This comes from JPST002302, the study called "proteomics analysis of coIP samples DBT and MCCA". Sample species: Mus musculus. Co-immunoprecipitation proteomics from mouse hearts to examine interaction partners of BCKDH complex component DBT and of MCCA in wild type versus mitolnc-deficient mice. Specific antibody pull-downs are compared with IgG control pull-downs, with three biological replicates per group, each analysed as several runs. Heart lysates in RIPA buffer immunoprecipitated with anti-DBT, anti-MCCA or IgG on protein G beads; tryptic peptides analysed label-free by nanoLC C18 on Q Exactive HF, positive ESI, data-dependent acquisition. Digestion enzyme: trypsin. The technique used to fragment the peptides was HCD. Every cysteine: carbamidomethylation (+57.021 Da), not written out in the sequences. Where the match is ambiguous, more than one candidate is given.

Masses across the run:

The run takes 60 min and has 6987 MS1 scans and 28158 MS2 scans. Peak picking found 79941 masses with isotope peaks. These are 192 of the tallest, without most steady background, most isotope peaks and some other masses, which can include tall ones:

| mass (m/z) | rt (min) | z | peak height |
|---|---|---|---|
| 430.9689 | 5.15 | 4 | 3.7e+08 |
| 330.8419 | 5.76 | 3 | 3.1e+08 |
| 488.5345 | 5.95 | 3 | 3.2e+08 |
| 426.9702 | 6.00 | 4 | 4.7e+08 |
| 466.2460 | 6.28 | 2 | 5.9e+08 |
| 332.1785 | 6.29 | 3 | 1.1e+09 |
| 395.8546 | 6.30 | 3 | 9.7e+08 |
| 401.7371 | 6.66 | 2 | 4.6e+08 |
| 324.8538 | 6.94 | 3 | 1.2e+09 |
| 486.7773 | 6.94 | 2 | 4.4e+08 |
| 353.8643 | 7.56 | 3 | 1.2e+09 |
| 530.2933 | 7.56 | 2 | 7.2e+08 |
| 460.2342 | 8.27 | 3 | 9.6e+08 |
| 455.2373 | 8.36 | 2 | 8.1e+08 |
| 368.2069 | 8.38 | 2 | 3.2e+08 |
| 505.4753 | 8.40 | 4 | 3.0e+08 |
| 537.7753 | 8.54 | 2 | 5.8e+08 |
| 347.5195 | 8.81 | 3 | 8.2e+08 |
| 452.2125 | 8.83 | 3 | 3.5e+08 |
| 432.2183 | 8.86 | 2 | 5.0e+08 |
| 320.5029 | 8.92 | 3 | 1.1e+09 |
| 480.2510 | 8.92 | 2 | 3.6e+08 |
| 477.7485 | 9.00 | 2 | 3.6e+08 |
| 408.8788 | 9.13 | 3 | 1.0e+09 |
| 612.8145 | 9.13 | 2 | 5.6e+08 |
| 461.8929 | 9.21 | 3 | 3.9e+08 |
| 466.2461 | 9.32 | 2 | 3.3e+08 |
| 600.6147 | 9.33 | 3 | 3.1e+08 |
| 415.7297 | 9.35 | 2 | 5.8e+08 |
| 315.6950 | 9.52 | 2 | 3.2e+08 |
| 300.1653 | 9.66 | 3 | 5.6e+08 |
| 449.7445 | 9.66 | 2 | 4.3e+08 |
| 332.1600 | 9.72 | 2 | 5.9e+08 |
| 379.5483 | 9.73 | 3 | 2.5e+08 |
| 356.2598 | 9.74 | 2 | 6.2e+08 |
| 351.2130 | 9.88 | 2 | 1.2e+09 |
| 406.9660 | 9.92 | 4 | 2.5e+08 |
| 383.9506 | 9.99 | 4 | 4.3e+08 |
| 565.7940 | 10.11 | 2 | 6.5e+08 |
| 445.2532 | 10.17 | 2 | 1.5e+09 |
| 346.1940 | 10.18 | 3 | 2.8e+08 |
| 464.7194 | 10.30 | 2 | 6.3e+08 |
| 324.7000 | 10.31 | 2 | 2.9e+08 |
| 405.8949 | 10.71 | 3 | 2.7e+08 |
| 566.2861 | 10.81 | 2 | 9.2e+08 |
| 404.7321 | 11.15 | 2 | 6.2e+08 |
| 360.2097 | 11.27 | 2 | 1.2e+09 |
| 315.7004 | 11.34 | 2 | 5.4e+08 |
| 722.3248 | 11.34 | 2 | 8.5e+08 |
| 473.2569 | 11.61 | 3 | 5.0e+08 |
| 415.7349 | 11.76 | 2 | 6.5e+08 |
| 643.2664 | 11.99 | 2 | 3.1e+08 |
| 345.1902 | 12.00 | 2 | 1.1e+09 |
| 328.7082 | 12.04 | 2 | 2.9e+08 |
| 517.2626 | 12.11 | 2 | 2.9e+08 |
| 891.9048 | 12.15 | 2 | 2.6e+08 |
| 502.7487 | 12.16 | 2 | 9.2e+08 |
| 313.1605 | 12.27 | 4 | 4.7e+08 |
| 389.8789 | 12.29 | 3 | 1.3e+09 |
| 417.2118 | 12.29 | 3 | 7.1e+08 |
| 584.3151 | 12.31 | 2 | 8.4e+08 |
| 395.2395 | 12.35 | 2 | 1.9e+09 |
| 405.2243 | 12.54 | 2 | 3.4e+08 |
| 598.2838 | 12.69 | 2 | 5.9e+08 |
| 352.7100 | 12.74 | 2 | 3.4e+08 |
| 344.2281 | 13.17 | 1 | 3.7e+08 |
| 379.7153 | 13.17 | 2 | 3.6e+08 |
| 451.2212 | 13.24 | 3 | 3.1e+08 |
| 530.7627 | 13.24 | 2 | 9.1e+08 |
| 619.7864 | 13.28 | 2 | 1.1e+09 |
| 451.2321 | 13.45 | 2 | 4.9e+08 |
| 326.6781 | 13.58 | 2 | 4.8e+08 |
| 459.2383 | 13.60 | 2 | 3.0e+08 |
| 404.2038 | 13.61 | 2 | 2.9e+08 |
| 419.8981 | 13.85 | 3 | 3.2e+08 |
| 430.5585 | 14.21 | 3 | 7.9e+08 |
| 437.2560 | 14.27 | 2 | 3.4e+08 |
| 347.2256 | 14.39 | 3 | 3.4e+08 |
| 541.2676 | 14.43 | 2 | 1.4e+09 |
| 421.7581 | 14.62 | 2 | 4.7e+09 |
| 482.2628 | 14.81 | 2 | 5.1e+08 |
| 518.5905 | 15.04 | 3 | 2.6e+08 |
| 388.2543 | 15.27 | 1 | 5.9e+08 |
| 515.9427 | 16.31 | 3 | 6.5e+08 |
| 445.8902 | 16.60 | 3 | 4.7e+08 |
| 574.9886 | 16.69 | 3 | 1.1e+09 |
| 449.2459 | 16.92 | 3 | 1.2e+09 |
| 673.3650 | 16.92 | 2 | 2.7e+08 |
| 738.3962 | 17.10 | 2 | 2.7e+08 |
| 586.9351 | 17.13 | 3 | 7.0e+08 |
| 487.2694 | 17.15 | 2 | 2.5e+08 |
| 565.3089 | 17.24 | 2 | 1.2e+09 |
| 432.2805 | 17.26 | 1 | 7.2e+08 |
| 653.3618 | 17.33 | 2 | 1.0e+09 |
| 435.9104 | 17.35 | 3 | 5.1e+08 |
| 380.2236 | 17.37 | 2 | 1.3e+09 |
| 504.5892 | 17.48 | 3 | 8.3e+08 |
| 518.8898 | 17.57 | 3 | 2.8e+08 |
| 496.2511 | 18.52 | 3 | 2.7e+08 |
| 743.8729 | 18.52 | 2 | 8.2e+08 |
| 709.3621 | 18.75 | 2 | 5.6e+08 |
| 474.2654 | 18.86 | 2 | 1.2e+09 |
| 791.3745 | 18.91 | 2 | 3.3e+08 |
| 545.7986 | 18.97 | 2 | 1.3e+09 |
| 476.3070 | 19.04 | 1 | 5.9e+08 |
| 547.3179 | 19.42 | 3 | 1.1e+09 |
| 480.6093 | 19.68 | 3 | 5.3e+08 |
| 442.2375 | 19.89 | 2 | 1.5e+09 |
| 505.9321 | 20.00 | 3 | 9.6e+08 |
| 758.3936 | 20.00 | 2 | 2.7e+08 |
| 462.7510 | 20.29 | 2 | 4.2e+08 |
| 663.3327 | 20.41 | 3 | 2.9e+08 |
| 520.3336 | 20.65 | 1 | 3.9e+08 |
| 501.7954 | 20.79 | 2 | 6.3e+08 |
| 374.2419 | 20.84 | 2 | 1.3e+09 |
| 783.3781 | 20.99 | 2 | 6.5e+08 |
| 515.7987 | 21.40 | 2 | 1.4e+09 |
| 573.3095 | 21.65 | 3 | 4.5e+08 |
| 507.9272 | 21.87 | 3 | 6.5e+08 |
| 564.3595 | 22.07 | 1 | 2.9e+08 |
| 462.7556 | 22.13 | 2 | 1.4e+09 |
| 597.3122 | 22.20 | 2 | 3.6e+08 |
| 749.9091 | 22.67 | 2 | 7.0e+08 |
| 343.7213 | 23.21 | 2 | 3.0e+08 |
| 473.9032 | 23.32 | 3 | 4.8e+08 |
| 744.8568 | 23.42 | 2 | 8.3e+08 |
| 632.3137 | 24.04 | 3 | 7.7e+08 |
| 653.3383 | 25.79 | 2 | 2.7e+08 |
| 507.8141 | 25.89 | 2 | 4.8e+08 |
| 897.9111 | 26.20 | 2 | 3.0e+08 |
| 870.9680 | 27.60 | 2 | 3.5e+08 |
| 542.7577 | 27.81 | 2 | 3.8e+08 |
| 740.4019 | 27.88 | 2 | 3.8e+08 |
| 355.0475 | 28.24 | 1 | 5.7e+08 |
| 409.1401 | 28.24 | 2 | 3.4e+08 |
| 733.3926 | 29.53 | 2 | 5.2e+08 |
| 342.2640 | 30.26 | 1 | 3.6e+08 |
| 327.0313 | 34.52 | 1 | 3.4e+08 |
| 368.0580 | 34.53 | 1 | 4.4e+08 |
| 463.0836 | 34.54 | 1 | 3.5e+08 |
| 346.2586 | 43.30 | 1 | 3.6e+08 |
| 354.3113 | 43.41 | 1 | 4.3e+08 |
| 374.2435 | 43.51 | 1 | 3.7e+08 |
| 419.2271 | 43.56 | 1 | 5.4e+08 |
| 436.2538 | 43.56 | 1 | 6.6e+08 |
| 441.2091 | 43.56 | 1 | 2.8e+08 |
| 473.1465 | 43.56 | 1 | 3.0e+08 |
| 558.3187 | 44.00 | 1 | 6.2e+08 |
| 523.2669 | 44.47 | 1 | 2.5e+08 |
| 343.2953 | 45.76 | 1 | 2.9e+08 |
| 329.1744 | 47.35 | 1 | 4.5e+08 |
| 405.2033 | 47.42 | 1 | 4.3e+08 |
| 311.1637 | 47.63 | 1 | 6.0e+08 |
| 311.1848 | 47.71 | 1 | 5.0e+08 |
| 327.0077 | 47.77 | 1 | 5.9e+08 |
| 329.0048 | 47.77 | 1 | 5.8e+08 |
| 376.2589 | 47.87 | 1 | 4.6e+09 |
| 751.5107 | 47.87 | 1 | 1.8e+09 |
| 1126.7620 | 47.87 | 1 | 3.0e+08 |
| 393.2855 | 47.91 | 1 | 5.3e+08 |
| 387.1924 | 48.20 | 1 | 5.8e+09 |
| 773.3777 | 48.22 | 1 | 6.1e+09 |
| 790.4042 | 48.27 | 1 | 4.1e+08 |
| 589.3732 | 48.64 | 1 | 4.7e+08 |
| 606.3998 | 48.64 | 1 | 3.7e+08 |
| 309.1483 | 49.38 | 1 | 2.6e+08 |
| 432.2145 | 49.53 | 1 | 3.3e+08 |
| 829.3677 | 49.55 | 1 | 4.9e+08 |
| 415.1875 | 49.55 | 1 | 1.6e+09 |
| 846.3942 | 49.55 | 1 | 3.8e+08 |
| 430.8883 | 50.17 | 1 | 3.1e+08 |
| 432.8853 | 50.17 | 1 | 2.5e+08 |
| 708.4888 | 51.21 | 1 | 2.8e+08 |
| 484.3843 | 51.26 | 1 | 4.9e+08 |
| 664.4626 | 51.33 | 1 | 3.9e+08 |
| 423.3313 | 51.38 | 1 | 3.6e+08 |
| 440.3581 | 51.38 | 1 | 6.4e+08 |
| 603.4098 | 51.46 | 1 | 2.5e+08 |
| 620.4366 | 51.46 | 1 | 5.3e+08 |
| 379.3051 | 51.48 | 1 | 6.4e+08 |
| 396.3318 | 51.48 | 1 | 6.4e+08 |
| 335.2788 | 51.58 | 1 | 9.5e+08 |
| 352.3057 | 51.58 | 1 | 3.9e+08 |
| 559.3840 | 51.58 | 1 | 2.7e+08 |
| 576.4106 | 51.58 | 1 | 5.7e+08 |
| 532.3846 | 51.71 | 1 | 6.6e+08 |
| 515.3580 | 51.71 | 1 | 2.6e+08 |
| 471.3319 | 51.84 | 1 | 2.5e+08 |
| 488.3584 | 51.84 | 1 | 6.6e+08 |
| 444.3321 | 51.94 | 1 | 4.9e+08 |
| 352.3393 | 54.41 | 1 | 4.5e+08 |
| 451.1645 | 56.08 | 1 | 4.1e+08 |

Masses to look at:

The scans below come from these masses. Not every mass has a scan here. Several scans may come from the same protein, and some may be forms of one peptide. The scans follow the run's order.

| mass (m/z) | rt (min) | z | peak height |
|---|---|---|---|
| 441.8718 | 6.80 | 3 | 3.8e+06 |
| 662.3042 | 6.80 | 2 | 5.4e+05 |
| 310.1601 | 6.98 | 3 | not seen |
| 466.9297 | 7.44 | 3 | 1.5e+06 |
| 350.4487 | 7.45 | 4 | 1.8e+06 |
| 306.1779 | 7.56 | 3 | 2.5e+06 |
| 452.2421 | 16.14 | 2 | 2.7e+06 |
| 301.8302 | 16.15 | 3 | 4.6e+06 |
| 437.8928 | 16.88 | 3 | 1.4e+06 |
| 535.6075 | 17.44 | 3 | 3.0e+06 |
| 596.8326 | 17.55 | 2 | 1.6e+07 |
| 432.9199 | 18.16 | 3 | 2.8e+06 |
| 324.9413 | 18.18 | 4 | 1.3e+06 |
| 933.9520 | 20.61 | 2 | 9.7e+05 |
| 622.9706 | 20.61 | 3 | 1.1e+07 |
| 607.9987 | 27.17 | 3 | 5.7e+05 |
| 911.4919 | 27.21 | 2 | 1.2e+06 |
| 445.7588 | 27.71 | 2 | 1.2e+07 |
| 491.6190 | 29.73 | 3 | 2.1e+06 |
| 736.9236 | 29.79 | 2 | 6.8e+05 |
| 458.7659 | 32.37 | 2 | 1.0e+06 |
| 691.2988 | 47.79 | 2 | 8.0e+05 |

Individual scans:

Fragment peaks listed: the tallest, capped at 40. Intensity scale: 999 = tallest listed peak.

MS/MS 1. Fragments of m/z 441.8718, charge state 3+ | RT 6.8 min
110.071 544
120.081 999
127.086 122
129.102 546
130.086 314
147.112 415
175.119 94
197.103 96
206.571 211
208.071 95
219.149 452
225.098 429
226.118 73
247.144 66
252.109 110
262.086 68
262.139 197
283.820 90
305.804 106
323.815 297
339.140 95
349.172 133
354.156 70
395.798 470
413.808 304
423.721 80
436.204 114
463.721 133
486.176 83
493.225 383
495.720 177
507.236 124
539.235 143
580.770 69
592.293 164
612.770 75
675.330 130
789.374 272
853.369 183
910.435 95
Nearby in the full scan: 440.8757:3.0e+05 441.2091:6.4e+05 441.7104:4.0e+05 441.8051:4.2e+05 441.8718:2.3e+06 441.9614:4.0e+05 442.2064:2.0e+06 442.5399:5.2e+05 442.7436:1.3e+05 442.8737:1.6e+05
Identified fragments: {"110.071": "immonium H", "120.081": "immonium F", "129.102": "y1-H2O", "130.086": "y1-NH3", "147.112": "y1", "197.103": "internal SH-CO", "219.149": "a2", "225.098": "internal SH", "247.144": "b2", "252.109": "internal HN", "262.086": "internal NM[+15.9949]", "262.139": "y2", "339.140": "internal SHN", "349.172": "y3", "436.204": "y4", "463.721": "y9-CH4SO++", "486.176": "internal SHNM[+15.9949]", "493.225": "y5", "495.720": "y9++", "507.236": "y10-CH4SO++", "539.235": "y10++", "580.770": "y11-CH4SO++", "592.293": "y6", "612.770": "y11++", "675.330": "y7-CH4SO", "789.374": "y8-CH4SO", "853.369": "y8"}
Sequences that fit:
1. VFSHNM[+15.9949]VGSSDK, 0.99
Protein: Myosin-binding protein C, cardiac-type (Mybpc3, O70468)

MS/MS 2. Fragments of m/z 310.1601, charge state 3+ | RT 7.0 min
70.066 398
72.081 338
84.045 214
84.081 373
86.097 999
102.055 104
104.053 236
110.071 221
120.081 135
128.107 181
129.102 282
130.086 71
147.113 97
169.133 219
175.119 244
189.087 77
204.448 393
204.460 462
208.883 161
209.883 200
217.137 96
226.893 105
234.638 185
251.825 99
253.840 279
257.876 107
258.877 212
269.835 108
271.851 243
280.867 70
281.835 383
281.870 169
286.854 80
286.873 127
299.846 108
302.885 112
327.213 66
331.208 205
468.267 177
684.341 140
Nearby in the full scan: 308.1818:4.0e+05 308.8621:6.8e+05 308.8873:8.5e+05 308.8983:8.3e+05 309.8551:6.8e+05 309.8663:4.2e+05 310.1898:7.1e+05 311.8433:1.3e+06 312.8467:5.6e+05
Identified fragments: {"72.081": "immonium V", "84.045": "immonium E-H2O", "86.097": "immonium L/I", "102.055": "immonium E", "104.053": "immonium M", "110.071": "immonium H", "175.119": "y1", "217.137": "a2", "234.638": "y4++", "331.208": "y3", "468.267": "y4", "684.341": "y6"}
Sequences that fit:
1. LMSEHGVR, 0.98
Protein: Succinate--CoA ligase [GDP-forming] subunit beta, mitochondrial (Suclg2, Q9Z2I8)

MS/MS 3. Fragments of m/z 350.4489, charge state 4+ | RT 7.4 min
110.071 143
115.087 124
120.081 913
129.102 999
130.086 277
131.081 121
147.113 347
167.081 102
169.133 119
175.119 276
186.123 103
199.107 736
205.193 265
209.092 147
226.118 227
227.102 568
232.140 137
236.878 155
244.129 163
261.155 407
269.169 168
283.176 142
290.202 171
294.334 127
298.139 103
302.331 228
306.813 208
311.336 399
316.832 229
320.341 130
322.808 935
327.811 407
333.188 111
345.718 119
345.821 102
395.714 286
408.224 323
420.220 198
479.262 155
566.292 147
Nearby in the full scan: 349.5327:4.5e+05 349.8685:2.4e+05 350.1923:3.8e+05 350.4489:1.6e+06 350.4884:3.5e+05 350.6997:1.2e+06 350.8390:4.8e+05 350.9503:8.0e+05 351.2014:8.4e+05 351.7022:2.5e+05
Identified fragments: {"120.081": "immonium F", "129.102": "y1-H2O", "130.086": "y1-NH3", "131.081": "y2++", "147.113": "y1", "186.123": "internal GK", "199.107": "a2", "209.092": "b2-H2O", "227.102": "b2", "244.129": "y2-NH3", "261.155": "y2", "283.176": "internal PGK", "333.188": "y6++", "408.224": "y3", "479.262": "y4", "566.292": "y5"}
Sequences that fit:
1. PEPGKKPVSAFNK, 0.99
Protein: Myosin-binding protein C, cardiac-type (Mybpc3, O70468)

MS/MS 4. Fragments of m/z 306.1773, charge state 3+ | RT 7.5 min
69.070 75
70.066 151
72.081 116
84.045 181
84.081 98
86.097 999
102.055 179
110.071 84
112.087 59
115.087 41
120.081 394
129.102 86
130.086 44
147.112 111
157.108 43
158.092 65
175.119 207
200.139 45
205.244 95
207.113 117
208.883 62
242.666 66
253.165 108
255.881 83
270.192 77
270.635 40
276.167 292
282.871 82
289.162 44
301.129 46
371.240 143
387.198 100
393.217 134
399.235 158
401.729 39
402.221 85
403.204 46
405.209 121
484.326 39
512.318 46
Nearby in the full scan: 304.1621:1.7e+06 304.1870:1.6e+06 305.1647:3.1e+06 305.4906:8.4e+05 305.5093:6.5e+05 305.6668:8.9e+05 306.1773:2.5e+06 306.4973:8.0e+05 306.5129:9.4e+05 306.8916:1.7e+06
Identified fragments: {"84.045": "immonium E-H2O", "86.097": "immonium L/I", "102.055": "immonium E", "112.087": "immonium R-NH3", "157.108": "y1-H2O", "158.092": "y1-NH3", "175.119": "y1", "253.165": "b2-NH3", "270.192": "b2", "276.167": "y2", "371.240": "a3", "387.198": "y3-H2O", "393.217": "y6-H2O++", "399.235": "b3", "402.221": "y6++", "405.209": "y3", "484.326": "a4", "512.318": "b4"}
Sequences that fit:
1. IRELETR, 0.99
Protein: Unconventional myosin-XVIIIa (Myo18a, Q9JMH9) (or a close relative)

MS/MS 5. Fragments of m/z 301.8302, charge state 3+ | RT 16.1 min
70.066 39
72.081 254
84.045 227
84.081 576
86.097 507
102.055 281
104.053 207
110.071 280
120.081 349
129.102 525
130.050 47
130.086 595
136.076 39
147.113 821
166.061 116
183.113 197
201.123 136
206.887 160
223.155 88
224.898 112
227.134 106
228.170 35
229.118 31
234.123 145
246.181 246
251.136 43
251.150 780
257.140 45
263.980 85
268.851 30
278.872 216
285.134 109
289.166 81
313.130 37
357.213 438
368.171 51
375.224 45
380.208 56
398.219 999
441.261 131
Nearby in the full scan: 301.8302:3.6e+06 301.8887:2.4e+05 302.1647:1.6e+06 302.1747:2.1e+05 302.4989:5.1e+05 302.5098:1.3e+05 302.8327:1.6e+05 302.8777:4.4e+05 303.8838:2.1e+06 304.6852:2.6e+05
Identified fragments: {"72.081": "immonium V", "84.045": "immonium E-H2O", "84.081": "immonium K-NH3", "86.097": "immonium L/I", "102.055": "immonium E", "104.053": "immonium M", "110.071": "immonium H", "120.081": "immonium F", "129.102": "y1-H2O", "130.086": "y1-NH3", "147.113": "y1", "201.123": "internal EV-CO", "223.155": "a2", "228.170": "y2-H2O", "229.118": "internal EV", "246.181": "y2", "251.150": "b2", "257.140": "internal HF-CO", "285.134": "internal HF", "357.213": "y3-H2O", "375.224": "y3", "380.208": "b3-H2O", "398.219": "b3"}
Sequences that fit:
1. LHFMEVK, 0.99
Protein: Myosin-binding protein C, cardiac-type (Mybpc3, O70468)

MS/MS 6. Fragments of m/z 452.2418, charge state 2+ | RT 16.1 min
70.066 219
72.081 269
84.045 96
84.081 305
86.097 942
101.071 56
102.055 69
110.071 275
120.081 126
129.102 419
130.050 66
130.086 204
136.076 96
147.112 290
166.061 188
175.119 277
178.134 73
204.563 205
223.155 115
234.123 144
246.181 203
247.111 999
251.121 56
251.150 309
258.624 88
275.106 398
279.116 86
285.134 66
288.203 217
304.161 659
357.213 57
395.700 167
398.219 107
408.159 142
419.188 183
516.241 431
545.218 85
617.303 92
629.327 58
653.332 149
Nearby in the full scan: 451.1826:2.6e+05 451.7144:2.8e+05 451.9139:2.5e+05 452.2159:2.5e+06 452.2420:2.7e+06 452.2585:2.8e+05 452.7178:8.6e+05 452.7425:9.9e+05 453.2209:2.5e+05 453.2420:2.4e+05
The same neutral mass as scan 5, in a different charge state and at about the same time. The peaks in common include that scan's b2, b3, y1 and y2.
Identified fragments: {"72.081": "immonium V", "84.045": "immonium E-H2O", "84.081": "immonium K-NH3", "86.097": "immonium L/I", "102.055": "immonium E", "110.071": "immonium H", "120.081": "immonium F", "129.102": "y1-H2O", "130.086": "y1-NH3", "147.112": "y1", "223.155": "a2", "246.181": "y2", "251.150": "b2", "357.213": "y3-H2O", "395.700": "y6++", "398.219": "b3", "408.159": "internal FME", "545.218": "internal HFME", "653.332": "y5"}
Sequences that fit:
1. LHFMEVK, 0.99
Protein: Myosin-binding protein C, cardiac-type (Mybpc3, O70468)

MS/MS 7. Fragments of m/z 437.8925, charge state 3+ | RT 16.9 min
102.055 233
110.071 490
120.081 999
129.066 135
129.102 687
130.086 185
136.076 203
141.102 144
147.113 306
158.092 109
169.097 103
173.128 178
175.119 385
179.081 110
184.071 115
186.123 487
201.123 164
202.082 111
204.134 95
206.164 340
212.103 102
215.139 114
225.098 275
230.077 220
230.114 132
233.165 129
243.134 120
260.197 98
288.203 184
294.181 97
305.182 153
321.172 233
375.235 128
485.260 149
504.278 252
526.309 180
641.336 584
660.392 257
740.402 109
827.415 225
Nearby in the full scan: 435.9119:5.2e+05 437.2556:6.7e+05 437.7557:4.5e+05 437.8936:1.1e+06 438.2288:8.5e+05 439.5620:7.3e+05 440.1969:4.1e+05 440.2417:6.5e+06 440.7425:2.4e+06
Identified fragments: {"102.055": "immonium E", "110.071": "immonium H", "158.092": "y1-NH3", "175.119": "y1", "202.082": "a2", "212.103": "internal GAT-H2O", "230.077": "b2", "230.114": "internal GAT", "321.172": "y5++", "375.235": "y3", "485.260": "y9++", "504.278": "y4", "641.336": "y5", "740.402": "y6"}
Sequences that fit:
1. NDIGATVHELSR, 0.99
Protein: Phenylalanine-4-hydroxylase (Pah, P16331)

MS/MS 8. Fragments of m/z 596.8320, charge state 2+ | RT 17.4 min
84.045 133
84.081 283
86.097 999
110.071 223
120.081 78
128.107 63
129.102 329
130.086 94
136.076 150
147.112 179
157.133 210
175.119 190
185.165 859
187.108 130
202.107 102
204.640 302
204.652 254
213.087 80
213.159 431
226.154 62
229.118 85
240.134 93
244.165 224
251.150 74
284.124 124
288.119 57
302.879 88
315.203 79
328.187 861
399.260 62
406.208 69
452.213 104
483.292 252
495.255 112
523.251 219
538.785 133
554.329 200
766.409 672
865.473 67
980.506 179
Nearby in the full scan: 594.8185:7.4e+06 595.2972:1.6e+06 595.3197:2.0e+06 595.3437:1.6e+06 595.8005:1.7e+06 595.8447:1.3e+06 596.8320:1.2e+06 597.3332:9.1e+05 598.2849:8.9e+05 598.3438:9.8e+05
Identified fragments: {"84.081": "immonium K-NH3", "86.097": "immonium L/I", "129.102": "y1-H2O", "130.086": "y1-NH3", "147.112": "y1", "185.165": "a2", "213.087": "internal PD", "213.159": "b2", "226.154": "y2-H2O", "229.118": "internal ID", "240.134": "internal APA", "244.165": "y2", "284.124": "internal PDA", "315.203": "y3", "328.187": "b3", "452.213": "internal PDAPA", "483.292": "y5", "523.251": "internal PDAPAA", "538.785": "y11-NH3++", "554.329": "y6", "766.409": "y8", "865.473": "y9", "980.506": "y10"}
Sequences that fit:
1. VIDVPDAPAAPK, 0.99
Protein: Myosin-binding protein C, cardiac-type (Mybpc3, O70468)

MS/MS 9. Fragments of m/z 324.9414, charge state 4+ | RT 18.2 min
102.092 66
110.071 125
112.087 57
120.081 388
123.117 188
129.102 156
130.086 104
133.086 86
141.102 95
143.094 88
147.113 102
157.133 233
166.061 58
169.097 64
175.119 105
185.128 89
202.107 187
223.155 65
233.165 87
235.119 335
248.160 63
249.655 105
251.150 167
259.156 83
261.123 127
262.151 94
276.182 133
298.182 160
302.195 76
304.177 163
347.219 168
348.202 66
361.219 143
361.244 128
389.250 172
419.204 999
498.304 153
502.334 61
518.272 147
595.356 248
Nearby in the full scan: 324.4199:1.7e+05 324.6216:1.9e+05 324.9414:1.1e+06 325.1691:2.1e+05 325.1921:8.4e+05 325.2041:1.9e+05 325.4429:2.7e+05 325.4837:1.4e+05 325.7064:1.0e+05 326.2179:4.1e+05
Identified fragments: {"110.071": "immonium H", "112.087": "immonium R-NH3", "120.081": "immonium F", "129.102": "y1-H2O", "130.086": "y1-NH3", "141.102": "internal AP-CO", "147.113": "y1", "157.133": "internal LA-CO", "169.097": "internal AP", "185.128": "internal LA", "223.155": "internal HL-CO", "235.119": "internal PH", "248.160": "y2", "249.655": "y4++", "251.150": "internal HL", "276.182": "a2", "298.182": "y5++", "304.177": "b2", "348.202": "internal PHL", "361.244": "y3", "419.204": "b3", "498.304": "y4", "518.272": "b4", "595.356": "y5"}
Sequences that fit:
1. RFDVLAPHLTK, 0.99
Protein: Unconventional myosin-XVIIIa (Myo18a, Q9JMH9)

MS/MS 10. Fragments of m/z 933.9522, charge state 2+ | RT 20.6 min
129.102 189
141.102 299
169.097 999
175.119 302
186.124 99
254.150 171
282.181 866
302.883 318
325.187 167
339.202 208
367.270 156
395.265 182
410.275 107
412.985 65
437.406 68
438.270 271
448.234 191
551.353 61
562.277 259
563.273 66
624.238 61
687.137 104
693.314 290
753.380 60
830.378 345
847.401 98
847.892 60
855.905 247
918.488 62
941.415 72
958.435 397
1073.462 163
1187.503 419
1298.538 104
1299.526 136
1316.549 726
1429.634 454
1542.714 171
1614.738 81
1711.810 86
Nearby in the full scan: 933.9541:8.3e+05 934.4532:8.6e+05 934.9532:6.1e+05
Identified fragments: {"129.102": "a2", "141.102": "internal PA-CO", "169.097": "internal PA", "175.119": "y1", "254.150": "b3", "282.181": "internal PAL", "325.187": "b4", "395.265": "internal PALI", "410.275": "a5", "438.270": "b5", "448.234": "y3", "551.353": "b6", "562.277": "y4", "693.314": "y5", "830.378": "y6", "855.905": "y14++", "941.415": "y7-NH3", "958.435": "y7", "1073.462": "y8", "1187.503": "y9", "1298.538": "y10-H2O", "1299.526": "y10-NH3", "1316.549": "y10", "1429.634": "y11", "1542.714": "y12"}
Sequences that fit:
1. GVPALIENDQHMNCIR, 0.99
Protein: Glycogen debranching enzyme (Agl, F8VPN4)

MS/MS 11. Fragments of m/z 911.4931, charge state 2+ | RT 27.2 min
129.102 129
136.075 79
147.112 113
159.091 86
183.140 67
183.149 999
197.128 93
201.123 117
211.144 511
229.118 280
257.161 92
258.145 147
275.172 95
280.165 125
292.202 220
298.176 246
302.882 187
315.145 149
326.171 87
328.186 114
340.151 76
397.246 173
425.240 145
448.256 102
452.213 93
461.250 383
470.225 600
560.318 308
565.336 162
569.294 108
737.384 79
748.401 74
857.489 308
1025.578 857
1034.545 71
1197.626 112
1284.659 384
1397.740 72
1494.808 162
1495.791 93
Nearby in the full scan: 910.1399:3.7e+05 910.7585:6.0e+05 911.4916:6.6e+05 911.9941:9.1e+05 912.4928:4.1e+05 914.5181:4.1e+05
Identified fragments: {"129.102": "y1-H2O", "147.112": "y1", "159.091": "immonium W", "183.149": "internal PI-CO", "197.128": "internal VP", "201.123": "a2", "211.144": "internal PI", "229.118": "b2", "257.161": "y2-H2O", "258.145": "y2-NH3", "275.172": "y2", "280.165": "internal PIS-H2O", "298.176": "internal PIS", "315.145": "internal WQ", "328.186": "b3", "397.246": "a4", "425.240": "b4", "461.250": "y3", "470.225": "internal PISGD", "560.318": "y4", "565.336": "internal PAPTVV", "857.489": "y7", "1025.578": "y9", "1197.626": "y11", "1284.659": "y12", "1397.740": "y13", "1494.808": "y14"}
Sequences that fit:
1. LDVPISGDPAPTVVWQK, 0.99
Protein: Myosin-binding protein C, cardiac-type (Mybpc3, O70468)

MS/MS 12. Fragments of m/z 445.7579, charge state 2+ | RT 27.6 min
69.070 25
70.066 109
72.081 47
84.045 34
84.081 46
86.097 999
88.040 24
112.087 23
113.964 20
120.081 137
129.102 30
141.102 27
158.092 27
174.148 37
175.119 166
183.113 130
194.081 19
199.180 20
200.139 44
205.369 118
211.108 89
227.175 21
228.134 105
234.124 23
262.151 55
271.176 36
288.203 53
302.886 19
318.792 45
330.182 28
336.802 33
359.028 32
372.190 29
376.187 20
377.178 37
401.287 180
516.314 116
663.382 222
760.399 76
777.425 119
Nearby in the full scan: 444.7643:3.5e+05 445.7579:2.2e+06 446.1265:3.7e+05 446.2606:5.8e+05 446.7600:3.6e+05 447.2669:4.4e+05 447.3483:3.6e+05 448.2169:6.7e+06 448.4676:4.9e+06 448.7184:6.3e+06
Identified fragments: {"86.097": "immonium L/I", "88.040": "immonium D", "112.087": "immonium R-NH3", "120.081": "immonium F", "158.092": "y1-NH3", "175.119": "y1", "199.180": "internal LL-CO", "200.139": "a2", "211.108": "b2-NH3", "227.175": "internal LL", "228.134": "b2", "271.176": "y2-NH3", "288.203": "y2", "376.187": "internal FDL", "401.287": "y3", "516.314": "y4", "663.382": "y5", "760.399": "y6-NH3", "777.425": "y6"}
Sequences that fit:
1. LNFDLLR, 0.99
Protein: Myosin-binding protein C, cardiac-type (Mybpc3, O70468)

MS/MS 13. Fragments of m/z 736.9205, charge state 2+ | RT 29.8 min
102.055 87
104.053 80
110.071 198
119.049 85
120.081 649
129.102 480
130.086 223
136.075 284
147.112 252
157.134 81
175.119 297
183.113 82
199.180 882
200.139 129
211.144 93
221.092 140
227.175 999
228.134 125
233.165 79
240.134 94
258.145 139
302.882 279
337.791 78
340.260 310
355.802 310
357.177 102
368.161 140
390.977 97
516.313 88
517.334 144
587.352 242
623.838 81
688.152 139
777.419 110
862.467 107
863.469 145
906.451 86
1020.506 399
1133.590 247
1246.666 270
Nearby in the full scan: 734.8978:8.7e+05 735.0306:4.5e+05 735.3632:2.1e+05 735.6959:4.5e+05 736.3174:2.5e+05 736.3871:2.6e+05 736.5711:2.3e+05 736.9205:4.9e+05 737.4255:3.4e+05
Identified fragments: {"102.055": "immonium E", "104.053": "immonium M", "129.102": "y1-H2O", "130.086": "y1-NH3", "147.112": "y1", "199.180": "a2", "200.139": "internal LN-CO", "227.175": "b2", "228.134": "internal LN", "258.145": "y2-H2O", "340.260": "b3", "357.177": "internal LNE", "517.334": "y4", "623.838": "y10++", "777.419": "y6", "906.451": "y7", "1020.506": "y8", "1133.590": "y9", "1246.666": "y10"}
Sequences that fit:
1. ILLLNEMEKLEK, 0.99
Protein: Glycogen debranching enzyme (Agl, F8VPN4)

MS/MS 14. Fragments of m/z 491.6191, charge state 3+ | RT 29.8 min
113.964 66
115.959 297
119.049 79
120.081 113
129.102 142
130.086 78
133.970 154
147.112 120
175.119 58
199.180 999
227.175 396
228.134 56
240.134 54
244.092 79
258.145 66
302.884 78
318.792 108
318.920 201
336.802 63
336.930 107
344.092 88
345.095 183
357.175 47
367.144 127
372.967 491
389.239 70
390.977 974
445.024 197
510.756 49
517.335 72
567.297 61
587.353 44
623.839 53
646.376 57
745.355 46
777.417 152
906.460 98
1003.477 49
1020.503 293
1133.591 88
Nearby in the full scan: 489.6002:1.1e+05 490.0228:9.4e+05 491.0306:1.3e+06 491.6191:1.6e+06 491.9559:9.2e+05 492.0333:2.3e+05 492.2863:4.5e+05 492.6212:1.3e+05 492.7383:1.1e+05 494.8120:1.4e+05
Same neutral mass as scan 13, at another charge and at about the same time. Shared peaks include that scan's b2, y1, y4, y6, y7, y8, y9 and y10++.
Identified fragments: {"129.102": "y1-H2O", "130.086": "y1-NH3", "147.112": "y1", "199.180": "a2", "227.175": "b2", "228.134": "internal LN", "244.092": "internal NE", "258.145": "y2-H2O", "357.175": "internal LNE", "389.239": "y3", "510.756": "y8++", "517.335": "y4", "567.297": "y9++", "623.839": "y10++", "646.376": "y5", "777.417": "y6", "906.460": "y7", "1003.477": "y8-NH3", "1020.503": "y8", "1133.591": "y9"}
Sequences that fit:
1. ILLLNEMEKLEK, 0.99
Protein: Glycogen debranching enzyme (Agl, F8VPN4)

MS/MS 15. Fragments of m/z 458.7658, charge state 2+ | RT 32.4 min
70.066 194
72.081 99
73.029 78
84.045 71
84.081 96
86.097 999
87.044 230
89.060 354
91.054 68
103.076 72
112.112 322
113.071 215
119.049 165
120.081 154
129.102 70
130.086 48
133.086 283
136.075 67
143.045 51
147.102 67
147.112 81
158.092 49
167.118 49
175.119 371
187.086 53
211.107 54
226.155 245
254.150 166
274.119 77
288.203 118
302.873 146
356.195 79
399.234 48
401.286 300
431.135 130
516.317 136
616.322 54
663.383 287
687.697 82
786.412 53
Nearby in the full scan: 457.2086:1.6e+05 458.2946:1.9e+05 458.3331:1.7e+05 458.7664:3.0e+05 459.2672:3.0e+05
Against scan 12, this peptide measures about 26.02 Da heavier. Recurring here: scan 12's y1, y2, y3, y4 and y5. Shifted by that mass: scan 12's b2 to 254.150.
Identified fragments: {"86.097": "immonium L/I", "112.112": "a1", "120.081": "immonium F", "158.092": "y1-NH3", "175.119": "y1", "226.155": "a2", "254.150": "b2", "288.203": "y2", "401.286": "y3", "516.317": "y4", "663.383": "y5"}
Sequences that fit:
1. [+26.0157]-LNFDLLR, 0.75
Protein: Myosin-binding protein C, cardiac-type (Mybpc3, O70468), if the peptide is right

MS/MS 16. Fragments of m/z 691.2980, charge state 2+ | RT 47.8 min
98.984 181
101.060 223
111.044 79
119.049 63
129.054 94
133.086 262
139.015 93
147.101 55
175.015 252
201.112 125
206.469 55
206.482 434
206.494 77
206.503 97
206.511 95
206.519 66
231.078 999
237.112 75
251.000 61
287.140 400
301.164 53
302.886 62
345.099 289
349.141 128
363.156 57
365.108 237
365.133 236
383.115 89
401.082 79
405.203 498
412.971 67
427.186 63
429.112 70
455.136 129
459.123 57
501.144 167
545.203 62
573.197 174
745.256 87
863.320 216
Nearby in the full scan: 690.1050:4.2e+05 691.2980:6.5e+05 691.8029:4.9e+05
Identified fragments: -
Sequences that fit: not identified

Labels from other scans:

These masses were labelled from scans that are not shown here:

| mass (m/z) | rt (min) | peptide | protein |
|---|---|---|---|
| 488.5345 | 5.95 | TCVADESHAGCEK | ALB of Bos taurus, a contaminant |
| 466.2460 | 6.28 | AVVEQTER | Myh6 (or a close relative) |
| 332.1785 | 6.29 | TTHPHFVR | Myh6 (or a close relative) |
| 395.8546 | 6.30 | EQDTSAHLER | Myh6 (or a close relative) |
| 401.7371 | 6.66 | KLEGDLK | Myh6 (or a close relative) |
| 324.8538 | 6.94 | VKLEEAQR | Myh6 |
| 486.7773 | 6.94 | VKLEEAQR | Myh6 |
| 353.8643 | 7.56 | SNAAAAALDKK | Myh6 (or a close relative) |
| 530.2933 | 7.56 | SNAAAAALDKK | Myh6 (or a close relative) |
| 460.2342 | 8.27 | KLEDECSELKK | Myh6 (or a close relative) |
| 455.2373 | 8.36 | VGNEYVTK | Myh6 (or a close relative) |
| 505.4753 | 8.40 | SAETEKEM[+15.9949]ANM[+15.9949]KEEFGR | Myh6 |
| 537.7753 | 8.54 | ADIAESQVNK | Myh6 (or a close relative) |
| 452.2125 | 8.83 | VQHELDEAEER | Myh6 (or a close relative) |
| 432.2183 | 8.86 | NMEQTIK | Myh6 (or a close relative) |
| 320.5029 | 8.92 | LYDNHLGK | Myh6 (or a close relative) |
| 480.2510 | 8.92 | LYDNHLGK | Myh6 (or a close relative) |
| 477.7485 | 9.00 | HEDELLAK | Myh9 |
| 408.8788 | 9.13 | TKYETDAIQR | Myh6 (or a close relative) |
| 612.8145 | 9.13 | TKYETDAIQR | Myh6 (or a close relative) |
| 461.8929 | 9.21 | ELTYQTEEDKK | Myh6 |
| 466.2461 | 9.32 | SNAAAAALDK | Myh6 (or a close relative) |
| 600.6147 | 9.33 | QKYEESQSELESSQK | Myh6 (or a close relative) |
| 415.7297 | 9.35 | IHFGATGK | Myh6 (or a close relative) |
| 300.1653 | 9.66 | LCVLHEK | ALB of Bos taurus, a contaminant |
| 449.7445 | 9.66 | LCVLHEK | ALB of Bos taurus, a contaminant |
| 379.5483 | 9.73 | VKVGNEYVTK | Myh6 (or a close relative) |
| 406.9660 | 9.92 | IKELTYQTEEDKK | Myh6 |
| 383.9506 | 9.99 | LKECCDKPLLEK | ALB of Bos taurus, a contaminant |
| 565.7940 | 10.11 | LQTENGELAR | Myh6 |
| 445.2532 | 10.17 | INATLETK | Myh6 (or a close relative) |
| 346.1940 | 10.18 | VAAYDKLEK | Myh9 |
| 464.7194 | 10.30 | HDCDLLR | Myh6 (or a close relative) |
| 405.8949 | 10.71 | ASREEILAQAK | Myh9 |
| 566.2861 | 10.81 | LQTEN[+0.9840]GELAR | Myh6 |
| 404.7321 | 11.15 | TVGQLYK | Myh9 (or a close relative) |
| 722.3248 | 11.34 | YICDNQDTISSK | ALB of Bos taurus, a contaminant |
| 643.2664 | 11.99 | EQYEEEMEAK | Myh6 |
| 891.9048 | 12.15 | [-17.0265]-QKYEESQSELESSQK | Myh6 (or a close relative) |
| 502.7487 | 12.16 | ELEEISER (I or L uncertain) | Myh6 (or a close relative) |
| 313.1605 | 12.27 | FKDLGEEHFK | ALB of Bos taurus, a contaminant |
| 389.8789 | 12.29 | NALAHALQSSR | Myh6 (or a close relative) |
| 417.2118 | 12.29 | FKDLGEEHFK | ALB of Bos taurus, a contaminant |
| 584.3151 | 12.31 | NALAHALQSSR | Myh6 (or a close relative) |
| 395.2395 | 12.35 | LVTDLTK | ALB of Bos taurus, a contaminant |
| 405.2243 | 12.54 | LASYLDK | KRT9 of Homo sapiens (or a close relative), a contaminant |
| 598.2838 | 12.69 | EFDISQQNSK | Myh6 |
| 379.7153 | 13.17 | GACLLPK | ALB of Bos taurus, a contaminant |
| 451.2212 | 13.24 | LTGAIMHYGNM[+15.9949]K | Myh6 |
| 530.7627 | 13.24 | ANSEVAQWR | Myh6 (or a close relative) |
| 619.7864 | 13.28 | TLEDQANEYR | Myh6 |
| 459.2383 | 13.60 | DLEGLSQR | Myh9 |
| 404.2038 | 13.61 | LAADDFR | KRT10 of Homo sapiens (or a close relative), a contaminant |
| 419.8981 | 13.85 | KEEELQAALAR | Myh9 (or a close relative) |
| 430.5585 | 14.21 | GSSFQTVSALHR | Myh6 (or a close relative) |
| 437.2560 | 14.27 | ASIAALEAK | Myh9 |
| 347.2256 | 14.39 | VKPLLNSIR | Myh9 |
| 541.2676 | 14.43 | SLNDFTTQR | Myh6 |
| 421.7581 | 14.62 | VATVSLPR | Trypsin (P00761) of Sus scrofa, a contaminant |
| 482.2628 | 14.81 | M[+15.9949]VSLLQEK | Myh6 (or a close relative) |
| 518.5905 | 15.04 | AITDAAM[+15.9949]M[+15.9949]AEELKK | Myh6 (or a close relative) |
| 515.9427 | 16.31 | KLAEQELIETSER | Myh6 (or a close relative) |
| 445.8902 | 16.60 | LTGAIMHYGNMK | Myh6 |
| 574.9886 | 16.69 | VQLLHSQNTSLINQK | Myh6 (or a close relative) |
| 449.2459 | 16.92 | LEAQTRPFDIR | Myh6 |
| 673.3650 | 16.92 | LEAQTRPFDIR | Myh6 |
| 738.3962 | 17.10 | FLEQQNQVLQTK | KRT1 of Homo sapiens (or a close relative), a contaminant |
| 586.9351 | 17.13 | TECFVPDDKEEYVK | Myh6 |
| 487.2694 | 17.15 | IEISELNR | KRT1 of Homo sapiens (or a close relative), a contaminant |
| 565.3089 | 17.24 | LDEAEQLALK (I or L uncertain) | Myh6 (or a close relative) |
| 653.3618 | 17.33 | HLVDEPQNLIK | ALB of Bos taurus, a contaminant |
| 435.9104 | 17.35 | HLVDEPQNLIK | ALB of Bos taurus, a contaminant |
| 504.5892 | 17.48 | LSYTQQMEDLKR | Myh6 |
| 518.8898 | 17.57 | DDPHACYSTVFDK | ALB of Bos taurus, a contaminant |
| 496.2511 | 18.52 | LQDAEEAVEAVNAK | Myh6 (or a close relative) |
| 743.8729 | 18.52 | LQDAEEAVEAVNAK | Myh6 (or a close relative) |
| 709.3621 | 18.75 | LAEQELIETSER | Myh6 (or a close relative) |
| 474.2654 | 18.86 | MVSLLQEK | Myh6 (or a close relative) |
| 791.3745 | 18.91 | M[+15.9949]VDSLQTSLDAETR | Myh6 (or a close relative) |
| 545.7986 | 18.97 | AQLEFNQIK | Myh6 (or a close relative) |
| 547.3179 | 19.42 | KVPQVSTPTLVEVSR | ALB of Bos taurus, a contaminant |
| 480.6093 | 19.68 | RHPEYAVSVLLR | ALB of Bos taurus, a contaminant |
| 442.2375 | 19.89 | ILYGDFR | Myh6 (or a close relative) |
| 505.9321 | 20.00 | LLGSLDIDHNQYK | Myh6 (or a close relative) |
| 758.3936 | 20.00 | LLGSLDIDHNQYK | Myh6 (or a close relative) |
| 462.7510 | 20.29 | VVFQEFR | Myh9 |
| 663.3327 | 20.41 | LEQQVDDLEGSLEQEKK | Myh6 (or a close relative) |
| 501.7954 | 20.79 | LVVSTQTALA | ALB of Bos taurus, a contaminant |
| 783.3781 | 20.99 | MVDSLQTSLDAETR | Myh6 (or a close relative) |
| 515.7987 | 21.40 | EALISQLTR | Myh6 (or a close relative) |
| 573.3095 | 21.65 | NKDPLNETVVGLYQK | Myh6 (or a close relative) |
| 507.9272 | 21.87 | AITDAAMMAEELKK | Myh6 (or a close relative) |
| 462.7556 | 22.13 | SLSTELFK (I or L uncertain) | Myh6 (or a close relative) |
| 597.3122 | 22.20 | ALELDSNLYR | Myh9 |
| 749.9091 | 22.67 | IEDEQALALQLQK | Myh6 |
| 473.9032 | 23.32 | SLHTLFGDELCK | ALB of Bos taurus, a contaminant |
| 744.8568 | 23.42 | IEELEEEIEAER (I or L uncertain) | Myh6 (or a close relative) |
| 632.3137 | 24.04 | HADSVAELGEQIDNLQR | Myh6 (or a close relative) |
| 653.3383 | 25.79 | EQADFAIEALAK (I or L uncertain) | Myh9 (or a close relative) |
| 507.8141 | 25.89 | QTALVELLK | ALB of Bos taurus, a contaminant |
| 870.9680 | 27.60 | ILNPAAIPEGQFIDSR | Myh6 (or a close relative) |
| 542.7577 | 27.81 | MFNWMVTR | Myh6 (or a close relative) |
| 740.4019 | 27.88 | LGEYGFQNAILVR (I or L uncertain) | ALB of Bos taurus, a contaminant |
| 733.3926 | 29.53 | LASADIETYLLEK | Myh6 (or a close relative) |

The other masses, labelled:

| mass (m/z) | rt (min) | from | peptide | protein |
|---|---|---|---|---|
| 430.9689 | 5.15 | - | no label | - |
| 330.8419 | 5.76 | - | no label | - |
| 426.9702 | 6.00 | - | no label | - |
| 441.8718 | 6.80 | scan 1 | VFSHNM[+15.9949]VGSSDK | Mybpc3 |
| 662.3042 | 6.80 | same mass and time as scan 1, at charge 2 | VFSHNM[+15.9949]VGSSDK | Mybpc3 |
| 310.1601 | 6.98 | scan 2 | LMSEHGVR | Suclg2 |
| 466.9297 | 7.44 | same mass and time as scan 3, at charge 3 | PEPGKKPVSAFNK | Mybpc3 |
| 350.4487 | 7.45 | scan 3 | PEPGKKPVSAFNK | Mybpc3 |
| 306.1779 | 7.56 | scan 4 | IRELETR | Myo18a (or a close relative) |
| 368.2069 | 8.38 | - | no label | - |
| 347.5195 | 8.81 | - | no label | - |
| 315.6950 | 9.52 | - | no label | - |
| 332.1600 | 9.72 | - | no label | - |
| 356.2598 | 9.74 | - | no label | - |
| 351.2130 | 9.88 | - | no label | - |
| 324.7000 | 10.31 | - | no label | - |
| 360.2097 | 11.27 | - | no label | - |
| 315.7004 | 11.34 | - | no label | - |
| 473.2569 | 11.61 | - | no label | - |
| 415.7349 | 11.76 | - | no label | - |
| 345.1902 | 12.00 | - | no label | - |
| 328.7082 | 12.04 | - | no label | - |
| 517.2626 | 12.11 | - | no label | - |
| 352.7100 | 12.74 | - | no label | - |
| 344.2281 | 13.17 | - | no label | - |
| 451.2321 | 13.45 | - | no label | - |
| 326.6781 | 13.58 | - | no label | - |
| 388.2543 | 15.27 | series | likely a PEG-type polymer or detergent, one of a series with steps of C2H4O | - |
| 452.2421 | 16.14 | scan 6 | LHFMEVK | Mybpc3 |
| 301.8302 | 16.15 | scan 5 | LHFMEVK | Mybpc3 |
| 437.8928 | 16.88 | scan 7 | NDIGATVHELSR | Pah |
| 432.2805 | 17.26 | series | likely a PEG-type polymer or detergent, one of a series with steps of C2H4O | - |
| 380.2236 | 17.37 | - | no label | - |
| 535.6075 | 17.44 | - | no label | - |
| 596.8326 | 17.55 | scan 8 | VIDVPDAPAAPK | Mybpc3 |
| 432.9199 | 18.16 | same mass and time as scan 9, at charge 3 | RFDVLAPHLTK | Myo18a |
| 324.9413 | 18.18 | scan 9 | RFDVLAPHLTK | Myo18a |
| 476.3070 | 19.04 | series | likely a PEG-type polymer or detergent, one of a series with steps of C2H4O | - |
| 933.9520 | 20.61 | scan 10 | GVPALIENDQHMNCIR | Agl |
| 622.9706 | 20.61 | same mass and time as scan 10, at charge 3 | GVPALIENDQHMNCIR | Agl |
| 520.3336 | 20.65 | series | likely a PEG-type polymer or detergent, one of a series with steps of C2H4O | - |
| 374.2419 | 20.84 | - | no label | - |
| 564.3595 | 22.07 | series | likely a PEG-type polymer or detergent, one of a series with steps of C2H4O | - |
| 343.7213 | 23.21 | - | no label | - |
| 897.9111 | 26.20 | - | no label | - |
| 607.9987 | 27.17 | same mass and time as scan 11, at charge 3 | LDVPISGDPAPTVVWQK | Mybpc3 |
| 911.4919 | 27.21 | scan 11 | LDVPISGDPAPTVVWQK | Mybpc3 |
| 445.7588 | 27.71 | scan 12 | LNFDLLR | Mybpc3 |
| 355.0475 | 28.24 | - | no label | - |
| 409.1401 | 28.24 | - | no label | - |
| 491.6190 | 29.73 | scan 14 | ILLLNEMEKLEK | Agl |
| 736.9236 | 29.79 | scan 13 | ILLLNEMEKLEK | Agl |
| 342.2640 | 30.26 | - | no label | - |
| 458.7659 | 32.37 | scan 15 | [+26.0157]-LNFDLLR (uncertain) | Mybpc3, if the peptide is right |
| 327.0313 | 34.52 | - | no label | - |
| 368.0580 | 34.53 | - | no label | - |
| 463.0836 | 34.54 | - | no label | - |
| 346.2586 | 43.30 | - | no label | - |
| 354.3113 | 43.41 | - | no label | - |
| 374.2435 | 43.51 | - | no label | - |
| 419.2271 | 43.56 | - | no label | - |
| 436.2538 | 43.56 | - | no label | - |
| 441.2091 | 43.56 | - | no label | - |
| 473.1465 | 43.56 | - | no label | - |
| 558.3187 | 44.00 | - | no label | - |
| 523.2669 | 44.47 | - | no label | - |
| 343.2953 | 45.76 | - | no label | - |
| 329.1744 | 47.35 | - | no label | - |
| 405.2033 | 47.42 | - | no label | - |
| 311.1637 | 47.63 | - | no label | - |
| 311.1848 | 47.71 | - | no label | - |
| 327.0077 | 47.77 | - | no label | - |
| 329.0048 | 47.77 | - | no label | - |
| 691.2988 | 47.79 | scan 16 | no label | - |
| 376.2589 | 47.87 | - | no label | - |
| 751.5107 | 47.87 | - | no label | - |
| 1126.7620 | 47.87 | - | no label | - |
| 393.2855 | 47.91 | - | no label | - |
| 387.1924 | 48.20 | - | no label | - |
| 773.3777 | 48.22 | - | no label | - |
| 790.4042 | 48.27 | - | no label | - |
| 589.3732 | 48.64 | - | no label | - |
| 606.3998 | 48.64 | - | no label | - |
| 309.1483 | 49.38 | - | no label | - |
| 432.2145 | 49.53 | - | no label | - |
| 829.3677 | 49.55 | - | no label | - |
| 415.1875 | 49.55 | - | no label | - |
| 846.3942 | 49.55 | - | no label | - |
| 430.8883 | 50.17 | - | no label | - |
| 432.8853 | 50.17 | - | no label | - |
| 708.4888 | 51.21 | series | likely a PEG-type polymer or detergent, one of a series with steps of C2H4O | - |
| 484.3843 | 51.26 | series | likely a PEG-type polymer or detergent, one of a series with steps of C2H4O | - |
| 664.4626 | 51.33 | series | likely a PEG-type polymer or detergent, one of a series with steps of C2H4O | - |
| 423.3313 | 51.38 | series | likely a PEG-type polymer or detergent, one of a series with steps of C2H4O | - |
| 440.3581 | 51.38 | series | likely a PEG-type polymer or detergent, one of a series with steps of C2H4O | - |
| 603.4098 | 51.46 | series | likely a PEG-type polymer or detergent, one of a series with steps of C2H4O | - |
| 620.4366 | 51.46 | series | likely a PEG-type polymer or detergent, one of a series with steps of C2H4O | - |
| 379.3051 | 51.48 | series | likely a PEG-type polymer or detergent, one of a series with steps of C2H4O | - |
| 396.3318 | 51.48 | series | likely a PEG-type polymer or detergent, one of a series with steps of C2H4O | - |
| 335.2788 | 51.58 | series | likely a PEG-type polymer or detergent, one of a series with steps of C2H4O | - |
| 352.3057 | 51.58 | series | likely a PEG-type polymer or detergent, one of a series with steps of C2H4O | - |
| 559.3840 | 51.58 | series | likely a PEG-type polymer or detergent, one of a series with steps of C2H4O | - |
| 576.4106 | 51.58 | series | likely a PEG-type polymer or detergent, one of a series with steps of C2H4O | - |
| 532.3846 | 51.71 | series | likely a PEG-type polymer or detergent, one of a series with steps of C2H4O | - |
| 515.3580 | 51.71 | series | likely a PEG-type polymer or detergent, one of a series with steps of C2H4O | - |
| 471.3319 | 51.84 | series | likely a PEG-type polymer or detergent, one of a series with steps of C2H4O | - |
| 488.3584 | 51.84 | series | likely a PEG-type polymer or detergent, one of a series with steps of C2H4O | - |
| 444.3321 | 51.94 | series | likely a PEG-type polymer or detergent, one of a series with steps of C2H4O | - |
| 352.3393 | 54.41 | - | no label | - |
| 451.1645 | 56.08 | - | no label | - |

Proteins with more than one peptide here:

- Scans 1, 3, 5, 6, 8, 11 and 12: 6 peptides of Myosin-binding protein C, cardiac-type (Mybpc3, O70468). These scans cover residues 2-14, 625-631, 665-681, 764-775, 817-823 and 1135-1146 of its 1270 residues. Scan 15 may belong here too.
- Scans 4 and 9: 2 peptides of Unconventional myosin-XVIIIa (Myo18a, Q9JMH9). These scans cover residues 1120-1130 and 1820-1826 of its 2050 residues. 1 of the peptides could also come from a close relative.
- Scans 10, 13 and 14: 2 peptides of Glycogen debranching enzyme (Agl, F8VPN4). These scans cover residues 9-20 and 270-285 of its 1532 residues.